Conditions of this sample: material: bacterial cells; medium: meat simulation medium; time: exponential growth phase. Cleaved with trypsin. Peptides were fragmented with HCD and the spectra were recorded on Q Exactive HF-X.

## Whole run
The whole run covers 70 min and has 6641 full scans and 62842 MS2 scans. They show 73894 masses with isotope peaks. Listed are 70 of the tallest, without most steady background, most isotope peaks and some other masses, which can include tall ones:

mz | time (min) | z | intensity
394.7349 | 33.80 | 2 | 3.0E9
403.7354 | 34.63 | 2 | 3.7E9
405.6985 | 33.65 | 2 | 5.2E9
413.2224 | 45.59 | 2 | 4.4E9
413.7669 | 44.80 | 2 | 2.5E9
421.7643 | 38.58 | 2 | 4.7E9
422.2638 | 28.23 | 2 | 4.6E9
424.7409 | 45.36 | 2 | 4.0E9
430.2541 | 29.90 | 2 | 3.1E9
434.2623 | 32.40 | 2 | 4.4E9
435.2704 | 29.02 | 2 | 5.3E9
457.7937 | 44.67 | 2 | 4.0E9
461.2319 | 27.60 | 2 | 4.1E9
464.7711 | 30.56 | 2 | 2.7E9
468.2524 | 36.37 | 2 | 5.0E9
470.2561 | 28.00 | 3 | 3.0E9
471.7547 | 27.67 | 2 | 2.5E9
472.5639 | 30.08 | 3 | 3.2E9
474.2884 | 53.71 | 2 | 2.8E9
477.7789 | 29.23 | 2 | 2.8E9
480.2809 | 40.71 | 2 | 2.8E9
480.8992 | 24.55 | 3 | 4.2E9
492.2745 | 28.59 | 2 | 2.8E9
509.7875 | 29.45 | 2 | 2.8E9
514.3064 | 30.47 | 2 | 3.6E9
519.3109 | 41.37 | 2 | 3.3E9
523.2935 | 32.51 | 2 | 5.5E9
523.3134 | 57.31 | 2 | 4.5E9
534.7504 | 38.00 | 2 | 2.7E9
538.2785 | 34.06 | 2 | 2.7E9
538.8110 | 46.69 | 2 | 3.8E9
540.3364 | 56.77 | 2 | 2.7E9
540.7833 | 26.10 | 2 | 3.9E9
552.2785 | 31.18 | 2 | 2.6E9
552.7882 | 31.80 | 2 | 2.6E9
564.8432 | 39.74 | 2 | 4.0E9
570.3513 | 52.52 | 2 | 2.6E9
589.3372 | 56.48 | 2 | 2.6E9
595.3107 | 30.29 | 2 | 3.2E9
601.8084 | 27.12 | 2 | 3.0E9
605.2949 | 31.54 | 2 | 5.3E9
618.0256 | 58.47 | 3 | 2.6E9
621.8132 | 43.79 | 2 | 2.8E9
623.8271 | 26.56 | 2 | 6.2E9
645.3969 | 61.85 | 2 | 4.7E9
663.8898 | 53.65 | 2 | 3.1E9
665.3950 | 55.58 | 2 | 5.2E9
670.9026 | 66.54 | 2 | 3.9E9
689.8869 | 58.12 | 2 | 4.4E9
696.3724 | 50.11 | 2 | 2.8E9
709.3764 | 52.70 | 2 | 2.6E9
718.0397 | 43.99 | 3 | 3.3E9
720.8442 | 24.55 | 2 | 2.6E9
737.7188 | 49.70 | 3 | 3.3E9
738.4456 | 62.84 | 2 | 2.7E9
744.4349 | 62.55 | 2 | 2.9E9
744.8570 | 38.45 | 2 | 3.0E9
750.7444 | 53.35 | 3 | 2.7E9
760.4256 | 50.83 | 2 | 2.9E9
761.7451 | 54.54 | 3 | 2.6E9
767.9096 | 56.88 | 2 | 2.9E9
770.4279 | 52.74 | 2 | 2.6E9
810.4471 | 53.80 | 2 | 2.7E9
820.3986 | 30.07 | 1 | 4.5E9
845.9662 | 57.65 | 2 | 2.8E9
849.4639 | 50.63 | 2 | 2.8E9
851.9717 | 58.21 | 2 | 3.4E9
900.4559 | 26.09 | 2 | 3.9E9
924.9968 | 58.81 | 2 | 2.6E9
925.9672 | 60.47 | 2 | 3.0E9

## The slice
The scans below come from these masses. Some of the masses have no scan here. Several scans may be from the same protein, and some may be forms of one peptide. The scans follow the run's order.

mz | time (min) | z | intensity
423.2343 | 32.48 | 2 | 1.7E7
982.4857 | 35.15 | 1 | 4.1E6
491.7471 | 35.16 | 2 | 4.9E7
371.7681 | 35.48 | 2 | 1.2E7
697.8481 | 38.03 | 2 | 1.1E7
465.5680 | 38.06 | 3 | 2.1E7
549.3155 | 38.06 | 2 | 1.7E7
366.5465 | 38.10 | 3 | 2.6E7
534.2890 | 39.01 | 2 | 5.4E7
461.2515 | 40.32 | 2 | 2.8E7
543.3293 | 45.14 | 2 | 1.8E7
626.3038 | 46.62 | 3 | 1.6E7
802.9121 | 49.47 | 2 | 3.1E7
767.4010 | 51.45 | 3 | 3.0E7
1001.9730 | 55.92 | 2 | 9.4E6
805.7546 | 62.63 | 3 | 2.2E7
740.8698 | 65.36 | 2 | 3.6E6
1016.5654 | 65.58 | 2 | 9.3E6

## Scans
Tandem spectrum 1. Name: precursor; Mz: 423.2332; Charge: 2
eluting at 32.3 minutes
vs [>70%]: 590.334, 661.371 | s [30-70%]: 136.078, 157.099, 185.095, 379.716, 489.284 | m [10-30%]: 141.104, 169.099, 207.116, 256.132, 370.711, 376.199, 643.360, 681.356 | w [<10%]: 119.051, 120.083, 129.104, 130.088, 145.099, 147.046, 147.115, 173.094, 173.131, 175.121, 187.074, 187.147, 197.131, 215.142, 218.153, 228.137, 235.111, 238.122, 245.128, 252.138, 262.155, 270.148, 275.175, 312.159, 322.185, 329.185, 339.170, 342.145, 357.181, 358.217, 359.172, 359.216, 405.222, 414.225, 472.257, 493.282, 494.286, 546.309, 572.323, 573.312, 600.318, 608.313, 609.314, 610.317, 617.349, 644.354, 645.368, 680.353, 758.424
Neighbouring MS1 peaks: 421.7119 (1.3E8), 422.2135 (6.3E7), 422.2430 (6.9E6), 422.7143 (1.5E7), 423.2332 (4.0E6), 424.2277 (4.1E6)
Best candidate: QDLGVASR (prob. 0.40)
Protein: Octaprenyl-diphosphate synthase / Dimethylallyltransferase / Geranyltranstransferase (Farnesyldiphosphate synthase) / Geranylgeranyl pyrophosphate synthetase (C122C_1945, A0ABM9V2S9, Leuconostoc gasicomitatum), if the peptide is right
Peaks accounted for: 489.284 (y5), 175.121 (y1), 339.170 (b3-18), 262.155 (y2), 357.181 (b3), 414.225 (precursor-18^2), 329.185 (a3), 472.257 (y5-17), 245.128 (y2-17)

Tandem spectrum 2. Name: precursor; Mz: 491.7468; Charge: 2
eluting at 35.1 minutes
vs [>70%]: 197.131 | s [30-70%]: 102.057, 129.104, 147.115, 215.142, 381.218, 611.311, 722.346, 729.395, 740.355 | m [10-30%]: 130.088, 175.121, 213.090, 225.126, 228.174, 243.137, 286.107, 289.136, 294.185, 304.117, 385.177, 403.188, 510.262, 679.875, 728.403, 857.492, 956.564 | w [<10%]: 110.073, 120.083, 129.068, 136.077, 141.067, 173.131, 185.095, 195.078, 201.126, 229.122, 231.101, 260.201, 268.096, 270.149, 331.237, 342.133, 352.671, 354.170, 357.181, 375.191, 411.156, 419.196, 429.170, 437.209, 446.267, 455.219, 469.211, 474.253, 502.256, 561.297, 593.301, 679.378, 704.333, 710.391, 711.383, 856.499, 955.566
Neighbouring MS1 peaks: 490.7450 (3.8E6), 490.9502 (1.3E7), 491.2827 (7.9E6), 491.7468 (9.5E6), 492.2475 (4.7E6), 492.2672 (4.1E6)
Best candidate: ELETESFK (prob. 0.99)
Protein: Thiol reductant ABC exporter subunit CydC (cydC, A0AAW9JLA8)
Peaks accounted for: 129.104 (y1-18), 611.311 (y5), 215.142 (a2), 740.355 (y6), 147.115 (y1), 381.218 (y3), 102.057 (a1), 722.346 (y6-18), 225.126 (b2-18), 510.262 (y4), 130.088 (y1-17), 294.185 (y2), 213.090 (internal ET-18), 243.137 (b2), 231.101 (internal ET), 120.083 (imm F), 354.170 (b3-18), 593.301 (y5-18), 455.219 (b4-18)

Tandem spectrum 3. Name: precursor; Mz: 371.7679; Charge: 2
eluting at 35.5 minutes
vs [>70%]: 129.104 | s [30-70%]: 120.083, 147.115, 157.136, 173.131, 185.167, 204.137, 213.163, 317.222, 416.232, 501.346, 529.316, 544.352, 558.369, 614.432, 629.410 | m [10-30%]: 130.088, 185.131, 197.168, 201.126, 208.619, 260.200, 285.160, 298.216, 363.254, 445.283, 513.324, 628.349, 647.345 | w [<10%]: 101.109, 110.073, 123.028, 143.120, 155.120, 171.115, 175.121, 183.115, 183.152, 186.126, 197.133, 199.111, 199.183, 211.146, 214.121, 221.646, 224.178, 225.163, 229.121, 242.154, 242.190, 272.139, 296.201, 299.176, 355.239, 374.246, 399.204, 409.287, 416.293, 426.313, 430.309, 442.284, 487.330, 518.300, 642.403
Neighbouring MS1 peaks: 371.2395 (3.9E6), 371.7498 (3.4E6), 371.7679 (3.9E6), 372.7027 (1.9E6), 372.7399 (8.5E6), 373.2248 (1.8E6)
Best candidate: KIAILGK (prob. 0.95)
Protein: Thiol reductant ABC exporter subunit CydC (cydC, A0AAW9JLA8)
Peaks accounted for: 129.104 (y1-18), 501.346 (y5), 317.222 (y3), 614.432 (y6), 204.137 (y2), 147.115 (y1), 363.254 (precursor-17^2), 130.088 (y1-17), 298.216 (internal IAI), 186.126 (y2-18), 430.309 (y4), 242.190 (b2), 296.201 (b3-17), 225.163 (b2-17), 355.239 (internal AILG), 101.109 (a1), 409.287 (b4-17), 224.178 (b2-18), 426.313 (b4)

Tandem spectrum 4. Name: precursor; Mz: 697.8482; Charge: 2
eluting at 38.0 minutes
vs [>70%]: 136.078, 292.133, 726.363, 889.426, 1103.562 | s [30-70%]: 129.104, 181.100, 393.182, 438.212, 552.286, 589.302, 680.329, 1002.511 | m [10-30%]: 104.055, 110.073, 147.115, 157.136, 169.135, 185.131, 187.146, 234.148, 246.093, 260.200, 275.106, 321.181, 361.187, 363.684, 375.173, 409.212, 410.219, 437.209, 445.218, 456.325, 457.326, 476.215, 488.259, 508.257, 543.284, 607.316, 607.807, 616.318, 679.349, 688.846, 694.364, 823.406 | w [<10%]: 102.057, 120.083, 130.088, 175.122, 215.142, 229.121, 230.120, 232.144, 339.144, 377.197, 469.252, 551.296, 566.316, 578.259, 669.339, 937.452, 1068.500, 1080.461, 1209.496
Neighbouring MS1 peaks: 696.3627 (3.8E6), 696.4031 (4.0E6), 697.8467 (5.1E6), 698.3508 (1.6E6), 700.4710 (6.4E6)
Best candidate: YQTLYHLDRGE (prob. 0.99)
Protein: Thiol reductant ABC exporter subunit CydC (cydC, A0AAW9JLA8)
Peaks accounted for: 136.078 (imm Y), 1103.562 (y9), 292.133 (b2), 726.363 (y6), 889.426 (y7), 552.286 (y9^2), 589.302 (y5), 1002.511 (y8), 393.182 (b3), 375.173 (b3-18), 688.846 (precursor-18^2), 361.187 (y3), 476.215 (y4), 607.807 (y10-17^2), 488.259 (b4-18), 275.106 (b2-17), 543.284 (y9-18^2), 363.684 (y6^2), 445.218 (y7^2), 616.318 (y10^2), 110.073 (imm H), 187.146 (internal TL-28), 215.142 (internal TL), 229.121 (internal LD), 669.339 (b5), 102.057 (imm E)

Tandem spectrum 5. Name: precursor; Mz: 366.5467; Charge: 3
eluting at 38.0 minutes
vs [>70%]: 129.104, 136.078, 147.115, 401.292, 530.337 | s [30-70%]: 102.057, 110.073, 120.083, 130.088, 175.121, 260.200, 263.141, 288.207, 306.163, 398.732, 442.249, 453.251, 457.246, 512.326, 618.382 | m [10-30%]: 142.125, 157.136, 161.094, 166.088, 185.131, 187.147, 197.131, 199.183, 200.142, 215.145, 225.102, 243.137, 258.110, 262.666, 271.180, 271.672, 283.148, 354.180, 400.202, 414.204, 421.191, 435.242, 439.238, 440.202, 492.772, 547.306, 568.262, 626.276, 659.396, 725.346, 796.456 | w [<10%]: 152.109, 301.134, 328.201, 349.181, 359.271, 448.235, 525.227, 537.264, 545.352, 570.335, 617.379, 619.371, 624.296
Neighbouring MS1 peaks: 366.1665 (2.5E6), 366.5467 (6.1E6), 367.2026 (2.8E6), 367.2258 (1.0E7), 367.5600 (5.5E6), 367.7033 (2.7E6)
Best candidate: LTSHNWVLK (prob. 0.99)
Protein: Thiol reductant ABC exporter subunit CydC (cydC, A0AAW9JLA8)
Peaks accounted for: 129.104 (y1-18), 147.115 (y1), 398.732 (y6^2), 130.088 (y1-17), 260.200 (y2), 442.249 (y7^2), 110.073 (imm H), 492.772 (y8^2), 659.396 (y5), 187.147 (a2), 215.145 (b2), 439.238 (b4), 796.456 (y6), 197.131 (b2-18), 400.202 (internal NWV), 545.352 (y4), 359.271 (y3), 537.264 (internal HNWV), 525.227 (internal SHNW)
Likely also present: AKQELELIR, 3+, precursor 367.23. Ions: 175.121 (y1), 200.142 (b2), 288.207 (y2), 328.201 (b3), 401.292 (y3), 457.246 (b4), 530.337 (y4), 570.335 (b5)

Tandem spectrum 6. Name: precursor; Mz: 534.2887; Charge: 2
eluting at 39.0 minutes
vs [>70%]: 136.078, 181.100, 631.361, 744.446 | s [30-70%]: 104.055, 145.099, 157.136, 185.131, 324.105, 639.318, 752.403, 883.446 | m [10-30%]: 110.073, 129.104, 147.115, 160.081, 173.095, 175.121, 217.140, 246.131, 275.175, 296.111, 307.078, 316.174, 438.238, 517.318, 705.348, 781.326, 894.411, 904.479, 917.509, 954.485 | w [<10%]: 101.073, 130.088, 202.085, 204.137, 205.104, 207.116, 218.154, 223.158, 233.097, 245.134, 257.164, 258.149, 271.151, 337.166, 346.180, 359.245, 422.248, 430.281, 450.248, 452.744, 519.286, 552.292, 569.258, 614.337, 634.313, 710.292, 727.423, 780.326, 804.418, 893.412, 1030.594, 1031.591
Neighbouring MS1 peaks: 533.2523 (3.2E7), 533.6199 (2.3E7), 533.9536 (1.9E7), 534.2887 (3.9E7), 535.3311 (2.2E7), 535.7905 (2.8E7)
Best candidate: LAMISNYQK (prob. 0.99)
Protein: Uncharacterized protein (RAK27_17335, A0AAW9K3Q7)
Peaks accounted for: 136.078 (imm Y), 639.318 (y5), 185.131 (b2), 157.136 (a2), 104.055 (imm M), 883.446 (y7), 752.403 (y6), 275.175 (y2), 954.485 (y8), 316.174 (b3), 147.115 (y1), 129.104 (y1-18), 438.238 (y3), 258.149 (y2-17), 130.088 (y1-17), 101.073 (imm Q), 257.164 (y2-18)
Likely also present: MTAQHILVADEATAK, 3+, precursor 533.62. Ions: 218.154 (y2), 233.097 (b2), 519.286 (y5), 569.258 (b5), 634.313 (y6), 705.348 (y7), 804.418 (y8), 917.509 (y9), 1030.594 (y10)

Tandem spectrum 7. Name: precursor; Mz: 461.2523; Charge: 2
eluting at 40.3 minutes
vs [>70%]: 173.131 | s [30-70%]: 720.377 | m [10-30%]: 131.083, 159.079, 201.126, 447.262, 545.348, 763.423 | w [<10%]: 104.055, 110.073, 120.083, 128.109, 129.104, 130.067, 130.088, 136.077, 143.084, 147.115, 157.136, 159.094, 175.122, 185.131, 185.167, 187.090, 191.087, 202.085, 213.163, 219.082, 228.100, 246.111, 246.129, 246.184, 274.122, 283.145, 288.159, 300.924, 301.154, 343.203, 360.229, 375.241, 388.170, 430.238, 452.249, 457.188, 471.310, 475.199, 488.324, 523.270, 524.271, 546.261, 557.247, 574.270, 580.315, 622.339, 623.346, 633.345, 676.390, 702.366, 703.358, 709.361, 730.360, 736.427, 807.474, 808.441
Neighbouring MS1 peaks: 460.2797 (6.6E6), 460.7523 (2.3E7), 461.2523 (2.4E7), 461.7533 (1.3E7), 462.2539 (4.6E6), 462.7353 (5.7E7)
Best candidate: SASMGISIR (prob. 0.95)
Protein: Thiol reductant ABC exporter subunit CydC (cydC, A0AAW9JLA8)
Peaks accounted for: 545.348 (y5), 763.423 (y7), 131.083 (a2), 159.079 (b2), 676.390 (y6), 175.122 (y1), 375.241 (y3), 246.111 (b3), 488.324 (y4), 228.100 (b3-18), 104.055 (imm M), 452.249 (precursor-18^2)
Likely also present: SLSWSNVK, 2+, precursor 460.75. Ions: 147.115 (y1), 201.126 (b2), 246.184 (y2), 288.159 (b3), 360.229 (y3), 447.262 (y4), 633.345 (y5), 720.377 (y6)

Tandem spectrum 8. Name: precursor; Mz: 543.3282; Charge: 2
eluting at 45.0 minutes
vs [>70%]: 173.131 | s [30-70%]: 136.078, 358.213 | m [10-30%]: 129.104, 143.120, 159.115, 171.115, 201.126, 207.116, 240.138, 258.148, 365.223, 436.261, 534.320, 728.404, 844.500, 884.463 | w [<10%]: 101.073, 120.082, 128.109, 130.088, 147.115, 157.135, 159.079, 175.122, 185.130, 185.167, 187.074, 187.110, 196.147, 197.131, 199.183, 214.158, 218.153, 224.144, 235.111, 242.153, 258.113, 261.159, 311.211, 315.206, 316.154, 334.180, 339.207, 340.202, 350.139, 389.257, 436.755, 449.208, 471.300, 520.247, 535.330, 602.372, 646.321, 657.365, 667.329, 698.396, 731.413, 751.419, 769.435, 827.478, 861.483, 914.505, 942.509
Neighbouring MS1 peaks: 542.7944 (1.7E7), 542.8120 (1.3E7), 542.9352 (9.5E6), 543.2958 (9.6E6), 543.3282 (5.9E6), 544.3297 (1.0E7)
Best candidate: QILENVTLR (prob. 0.90)
Protein: Thiol reductant ABC exporter subunit CydC (cydC, A0AAW9JLA8)
Peaks accounted for: 534.320 (precursor-18^2), 844.500 (y7), 731.413 (y6), 602.372 (y5), 214.158 (a2), 101.073 (a1), 389.257 (y3), 471.300 (y4-17), 827.478 (y7-17), 242.153 (b2), 175.122 (y1), 224.144 (b2-18)
Likely also present: TVDAYVAFAK, 2+, precursor 542.80. Ions: 147.115 (y1), 201.126 (b2), 218.153 (y2), 316.154 (b3), 365.223 (y3), 436.261 (y4), 535.330 (y5), 698.396 (y6), 769.435 (y7), 884.463 (y8)

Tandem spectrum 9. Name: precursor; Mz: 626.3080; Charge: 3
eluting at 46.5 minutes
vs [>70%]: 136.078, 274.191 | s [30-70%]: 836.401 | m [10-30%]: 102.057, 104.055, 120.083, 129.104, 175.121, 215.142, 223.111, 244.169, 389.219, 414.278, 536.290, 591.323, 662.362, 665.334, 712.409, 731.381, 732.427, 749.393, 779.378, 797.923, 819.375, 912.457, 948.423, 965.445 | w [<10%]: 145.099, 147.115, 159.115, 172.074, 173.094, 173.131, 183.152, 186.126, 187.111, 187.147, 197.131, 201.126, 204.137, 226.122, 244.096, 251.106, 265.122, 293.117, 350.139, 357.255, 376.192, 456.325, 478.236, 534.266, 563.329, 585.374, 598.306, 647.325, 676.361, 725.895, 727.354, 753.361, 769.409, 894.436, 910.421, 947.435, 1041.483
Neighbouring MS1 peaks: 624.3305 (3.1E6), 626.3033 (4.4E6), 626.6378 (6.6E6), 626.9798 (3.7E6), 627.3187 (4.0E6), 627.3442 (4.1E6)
Best candidate: KSDFIASYEGNEFDVR (prob. 0.90)
Protein: Thiol reductant ABC exporter subunit CydC (cydC, A0AAW9JLA8)
Peaks accounted for: 136.078 (imm Y), 274.191 (y2), 836.401 (y7), 536.290 (y4), 102.057 (imm E), 120.083 (imm F), 749.393 (b7), 389.219 (y3), 175.121 (y1), 731.381 (b7-18), 591.323 (b5), 965.445 (y8), 665.334 (y5), 819.375 (y7-17), 223.111 (internal SY-28), 662.362 (b6), 912.457 (b8), 779.378 (y6), 948.423 (y8-17), 293.117 (internal YE), 478.236 (b4), 350.139 (internal SDF), 947.435 (y8-18), 251.106 (internal SY), 376.192 (internal DFI), 563.329 (a5), 647.325 (y5-18), 265.122 (internal YE-28), 172.074 (internal GN), 244.096 (internal NE)

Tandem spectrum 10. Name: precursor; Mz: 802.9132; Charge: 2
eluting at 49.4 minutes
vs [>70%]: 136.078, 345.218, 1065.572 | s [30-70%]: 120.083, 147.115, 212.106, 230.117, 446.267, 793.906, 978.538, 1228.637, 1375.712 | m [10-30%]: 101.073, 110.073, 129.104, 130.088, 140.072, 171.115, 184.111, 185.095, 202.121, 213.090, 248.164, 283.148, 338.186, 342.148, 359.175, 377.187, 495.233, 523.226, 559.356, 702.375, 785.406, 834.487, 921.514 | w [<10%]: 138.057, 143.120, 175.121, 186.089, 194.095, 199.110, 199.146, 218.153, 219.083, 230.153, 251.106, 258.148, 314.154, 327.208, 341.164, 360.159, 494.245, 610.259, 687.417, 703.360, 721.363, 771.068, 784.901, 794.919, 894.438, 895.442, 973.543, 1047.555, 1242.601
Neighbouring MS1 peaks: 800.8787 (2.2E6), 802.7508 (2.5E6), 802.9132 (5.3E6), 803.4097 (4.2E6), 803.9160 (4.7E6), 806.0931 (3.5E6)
Best candidate: QTFYSGSFQLTPTK (prob. 0.99)
Protein: Uncharacterized protein (RAK27_17335, A0AAW9K3Q7)
Peaks accounted for: 345.218 (y3), 136.078 (imm Y), 1065.572 (y10), 120.083 (imm F), 793.906 (precursor-18^2), 978.538 (y9), 230.117 (b2), 446.267 (y4), 1228.637 (y11), 212.106 (b2-18), 1375.712 (y12), 147.115 (y1), 129.104 (y1-18), 359.175 (b3-18), 248.164 (y2), 202.121 (a2), 377.187 (b3), 101.073 (a1), 213.090 (b2-17), 130.088 (y1-17), 921.514 (y8), 834.487 (y7), 559.356 (y5), 523.226 (b4-17), 171.115 (internal TP-28), 687.417 (y6), 251.106 (internal YS), 1242.601 (b11-18), 360.159 (b3-17), 327.208 (y3-18), 199.110 (internal TP), 610.259 (b5-17), 1047.555 (y10-18), 230.153 (y2-18)

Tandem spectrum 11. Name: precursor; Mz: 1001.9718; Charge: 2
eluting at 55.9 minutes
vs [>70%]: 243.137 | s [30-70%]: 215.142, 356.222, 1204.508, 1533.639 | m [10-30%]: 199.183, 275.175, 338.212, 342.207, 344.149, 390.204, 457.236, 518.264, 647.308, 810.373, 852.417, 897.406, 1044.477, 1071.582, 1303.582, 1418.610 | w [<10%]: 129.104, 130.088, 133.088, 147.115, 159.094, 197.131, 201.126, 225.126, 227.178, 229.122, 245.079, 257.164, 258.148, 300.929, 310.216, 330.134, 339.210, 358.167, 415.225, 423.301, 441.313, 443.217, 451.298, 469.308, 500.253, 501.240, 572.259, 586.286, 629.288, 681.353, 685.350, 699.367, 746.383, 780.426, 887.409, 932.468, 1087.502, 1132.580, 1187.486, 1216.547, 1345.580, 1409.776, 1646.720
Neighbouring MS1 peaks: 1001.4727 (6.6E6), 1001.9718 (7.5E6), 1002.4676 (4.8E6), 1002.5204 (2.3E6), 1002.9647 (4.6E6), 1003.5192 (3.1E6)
Best candidate: ELLIDDVC(+57.02)FSYEQDQK picked at isotope +1 (prob. 0.99)
Protein: Thiol reductant ABC exporter subunit CydC (cydC, A0AAW9JLA8)
Peaks accounted for: 243.137 (b2), 356.222 (b3), 1204.508 (y9), 215.142 (a2), 1533.639 (y12), 897.406 (y7), 1044.477 (y8), 338.212 (b3-18), 647.308 (y5), 518.264 (y4), 199.183 (internal LL-28), 344.149 (internal IDD), 810.373 (y6), 275.175 (y2), 457.236 (internal LIDD), 390.204 (y3), 342.207 (internal LID), 1303.582 (y10), 1418.610 (y11), 451.298 (b4-18), 227.178 (internal LL), 225.126 (b2-18), 1646.720 (y13), 147.115 (y1), 258.148 (y2-17), 681.353 (b6-18), 469.308 (b4), 129.104 (y1-18), 501.240 (y4-17), 443.217 (internal IDDV), 699.367 (b6), 257.164 (y2-18), 1187.486 (y9-17), 500.253 (y4-18), 330.134 (internal DDV), 130.088 (y1-17), 201.126 (internal ID-28), 441.313 (a4), 780.426 (b7-18), 229.122 (internal ID)

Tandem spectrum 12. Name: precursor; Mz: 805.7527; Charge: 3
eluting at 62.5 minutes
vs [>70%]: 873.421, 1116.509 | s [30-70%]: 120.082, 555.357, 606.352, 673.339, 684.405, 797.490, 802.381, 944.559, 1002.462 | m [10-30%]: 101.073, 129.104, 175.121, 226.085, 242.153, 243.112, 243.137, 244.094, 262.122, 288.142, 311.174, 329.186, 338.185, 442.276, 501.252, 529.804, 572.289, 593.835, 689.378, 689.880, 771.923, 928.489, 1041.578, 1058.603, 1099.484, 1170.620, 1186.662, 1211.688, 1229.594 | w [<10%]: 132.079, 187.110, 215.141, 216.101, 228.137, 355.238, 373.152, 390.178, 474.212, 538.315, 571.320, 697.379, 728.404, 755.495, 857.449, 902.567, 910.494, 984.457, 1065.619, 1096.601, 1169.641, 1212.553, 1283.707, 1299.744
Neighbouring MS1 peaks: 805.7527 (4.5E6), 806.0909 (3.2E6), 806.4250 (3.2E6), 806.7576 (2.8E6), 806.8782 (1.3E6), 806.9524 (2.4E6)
Best candidate: KAELLELFNQLNEAETAYYR (prob. 0.99)
Protein: Uncharacterized protein (RAK27_17335, A0AAW9K3Q7)
Peaks accounted for: 1116.509 (y9), 873.421 (y7), 802.381 (y6), 673.339 (y5), 797.490 (b7), 120.082 (imm F), 1002.462 (y8), 684.405 (b6), 944.559 (b8), 555.357 (b5), 501.252 (y3), 572.289 (y4), 1186.662 (b10), 593.835 (b10^2), 101.073 (imm Q), 442.276 (b4), 1229.594 (y10), 329.186 (b3), 243.112 (internal NQ), 338.185 (y2), 1041.578 (b9-17), 175.121 (y1), 1099.484 (y9-17), 1058.603 (b9), 311.174 (b3-18), 244.094 (internal NE), 226.085 (internal NE-18), 262.122 (internal FN), 243.137 (internal EL), 529.804 (b9^2), 771.923 (b13^2), 242.153 (internal QL), 1299.744 (b11), 216.101 (internal NE-28), 1169.641 (b10-17), 984.457 (y8-18), 228.137 (internal LN), 215.141 (internal EL-28)

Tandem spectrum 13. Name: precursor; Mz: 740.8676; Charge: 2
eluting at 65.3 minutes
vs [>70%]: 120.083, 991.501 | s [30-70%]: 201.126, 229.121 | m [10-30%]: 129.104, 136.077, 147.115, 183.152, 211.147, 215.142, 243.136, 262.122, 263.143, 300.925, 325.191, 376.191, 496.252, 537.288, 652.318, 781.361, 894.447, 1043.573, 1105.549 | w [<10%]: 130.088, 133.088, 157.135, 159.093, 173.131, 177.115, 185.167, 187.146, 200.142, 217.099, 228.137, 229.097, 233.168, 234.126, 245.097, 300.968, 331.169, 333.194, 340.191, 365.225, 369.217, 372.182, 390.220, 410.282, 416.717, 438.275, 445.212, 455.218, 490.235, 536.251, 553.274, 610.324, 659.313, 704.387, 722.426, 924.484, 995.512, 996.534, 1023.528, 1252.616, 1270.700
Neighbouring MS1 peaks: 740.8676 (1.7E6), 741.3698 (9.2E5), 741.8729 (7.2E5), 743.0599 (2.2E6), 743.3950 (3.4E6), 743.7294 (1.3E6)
Best candidate: DLFNPIEDFGWK (prob. 0.99)
Protein: CatB-related O-acetyltransferase (RAK27_01825, A0AAW9JYX9)
Peaks accounted for: 991.501 (y8), 120.083 (imm F), 201.126 (a2), 229.121 (b2), 496.252 (y8^2), 262.122 (internal FN), 1105.549 (y9), 183.152 (internal PI-28), 781.361 (y6), 325.191 (internal NPI), 376.191 (b3), 211.147 (internal PI), 147.115 (y1), 537.288 (y4), 215.142 (internal IE-28), 652.318 (y5), 129.104 (y1-18), 243.136 (internal IE), 894.447 (y7), 1252.616 (y10), 234.126 (internal FN-28), 390.220 (y3), 340.191 (internal PIE), 490.235 (b4), 159.093 (imm W), 455.218 (internal PIED), 130.088 (y1-17), 659.313 (internal PIEDFG), 553.274 (y9^2), 333.194 (y2)

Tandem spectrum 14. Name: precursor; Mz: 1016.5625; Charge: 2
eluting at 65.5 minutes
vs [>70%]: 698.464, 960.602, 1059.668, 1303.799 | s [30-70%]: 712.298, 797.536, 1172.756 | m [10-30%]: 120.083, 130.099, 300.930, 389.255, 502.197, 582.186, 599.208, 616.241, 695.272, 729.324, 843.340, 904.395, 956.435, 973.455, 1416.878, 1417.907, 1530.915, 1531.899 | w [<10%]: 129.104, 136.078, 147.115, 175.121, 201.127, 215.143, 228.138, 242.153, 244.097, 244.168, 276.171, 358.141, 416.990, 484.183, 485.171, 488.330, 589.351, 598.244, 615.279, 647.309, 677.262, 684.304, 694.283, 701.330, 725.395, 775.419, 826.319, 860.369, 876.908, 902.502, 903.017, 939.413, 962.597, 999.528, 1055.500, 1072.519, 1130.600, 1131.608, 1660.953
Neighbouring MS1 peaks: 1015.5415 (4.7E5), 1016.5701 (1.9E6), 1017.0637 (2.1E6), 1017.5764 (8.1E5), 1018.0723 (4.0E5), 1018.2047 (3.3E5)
Best candidate: NGSNENIMLVYVPIVLTR (prob. 0.99)
Protein: Thiol reductant ABC exporter subunit CydC (cydC, A0AAW9JLA8)
Peaks accounted for: 698.464 (y6), 960.602 (y8), 1303.799 (y11), 1059.668 (y9), 1172.756 (y10), 712.298 (b7-17), 797.536 (y7), 729.324 (b7), 599.208 (b6-17), 502.197 (b5), 1416.878 (y12), 389.255 (y3), 843.340 (b8-17), 616.241 (b6), 1530.915 (y13), 956.435 (b9-17), 973.455 (b9), 1055.500 (b10-17), 244.097 (internal NE), 485.171 (b5-17), 175.121 (y1), 860.369 (b8), 488.330 (y4), 701.330 (a7), 136.078 (imm Y), 358.141 (internal NEN), 1072.519 (b10), 228.138 (internal NI), 276.171 (y2), 484.183 (b5-18), 215.143 (internal LT)

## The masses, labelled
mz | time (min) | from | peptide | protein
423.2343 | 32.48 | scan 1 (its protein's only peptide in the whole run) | QDLGVASR (only a guess) | Octaprenyl-diphosphate synthase / Dimethylallyltransferase / Geranyltranstransferase (Farnesyldiphosphate synthase) / Geranylgeranyl pyrophosphate synthetase (A0ABM9V2S9), if the peptide is right (rests on one peptide)
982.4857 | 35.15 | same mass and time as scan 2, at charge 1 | ELETESFK | cydC
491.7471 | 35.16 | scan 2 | ELETESFK | cydC
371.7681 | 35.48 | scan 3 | KIAILGK | cydC
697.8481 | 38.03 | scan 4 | YQTLYHLDRGE | cydC
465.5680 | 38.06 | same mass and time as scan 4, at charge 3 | YQTLYHLDRGE | cydC
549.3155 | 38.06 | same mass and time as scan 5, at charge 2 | LTSHNWVLK | cydC
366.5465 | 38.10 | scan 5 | LTSHNWVLK | cydC
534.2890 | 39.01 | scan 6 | LAMISNYQK | Uncharacterized protein (A0AAW9K3Q7)
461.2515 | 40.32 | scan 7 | SASMGISIR | cydC
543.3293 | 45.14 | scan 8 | QILENVTLR | cydC
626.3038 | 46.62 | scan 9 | KSDFIASYEGNEFDVR | cydC
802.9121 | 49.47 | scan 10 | QTFYSGSFQLTPTK | Uncharacterized protein (A0AAW9K3Q7)
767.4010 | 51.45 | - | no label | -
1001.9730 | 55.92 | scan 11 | ELLIDDVC(+57.02)FSYEQDQK picked at isotope +1 | cydC
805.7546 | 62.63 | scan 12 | KAELLELFNQLNEAETAYYR | Uncharacterized protein (A0AAW9K3Q7)
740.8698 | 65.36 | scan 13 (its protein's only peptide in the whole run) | DLFNPIEDFGWK | CatB-related O-acetyltransferase (A0AAW9JYX9) (rests on one peptide)
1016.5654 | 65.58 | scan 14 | NGSNENIMLVYVPIVLTR | cydC

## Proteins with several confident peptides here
- Scans 2, 3, 4, 5, 7, 8, 9, 11 and 14: 9 peptides of Thiol reductant ABC exporter subunit CydC (cydC, A0AAW9JLA8). These scans cover residues 58-84, 99-107, 236-251, 353-385, 391-397 and 590-600 of its 600 residues.
- Scans 6, 10 and 12: 3 peptides of Uncharacterized protein (RAK27_17335, A0AAW9K3Q7). These scans cover residues 28-41 and 65-93 of its 140 residues.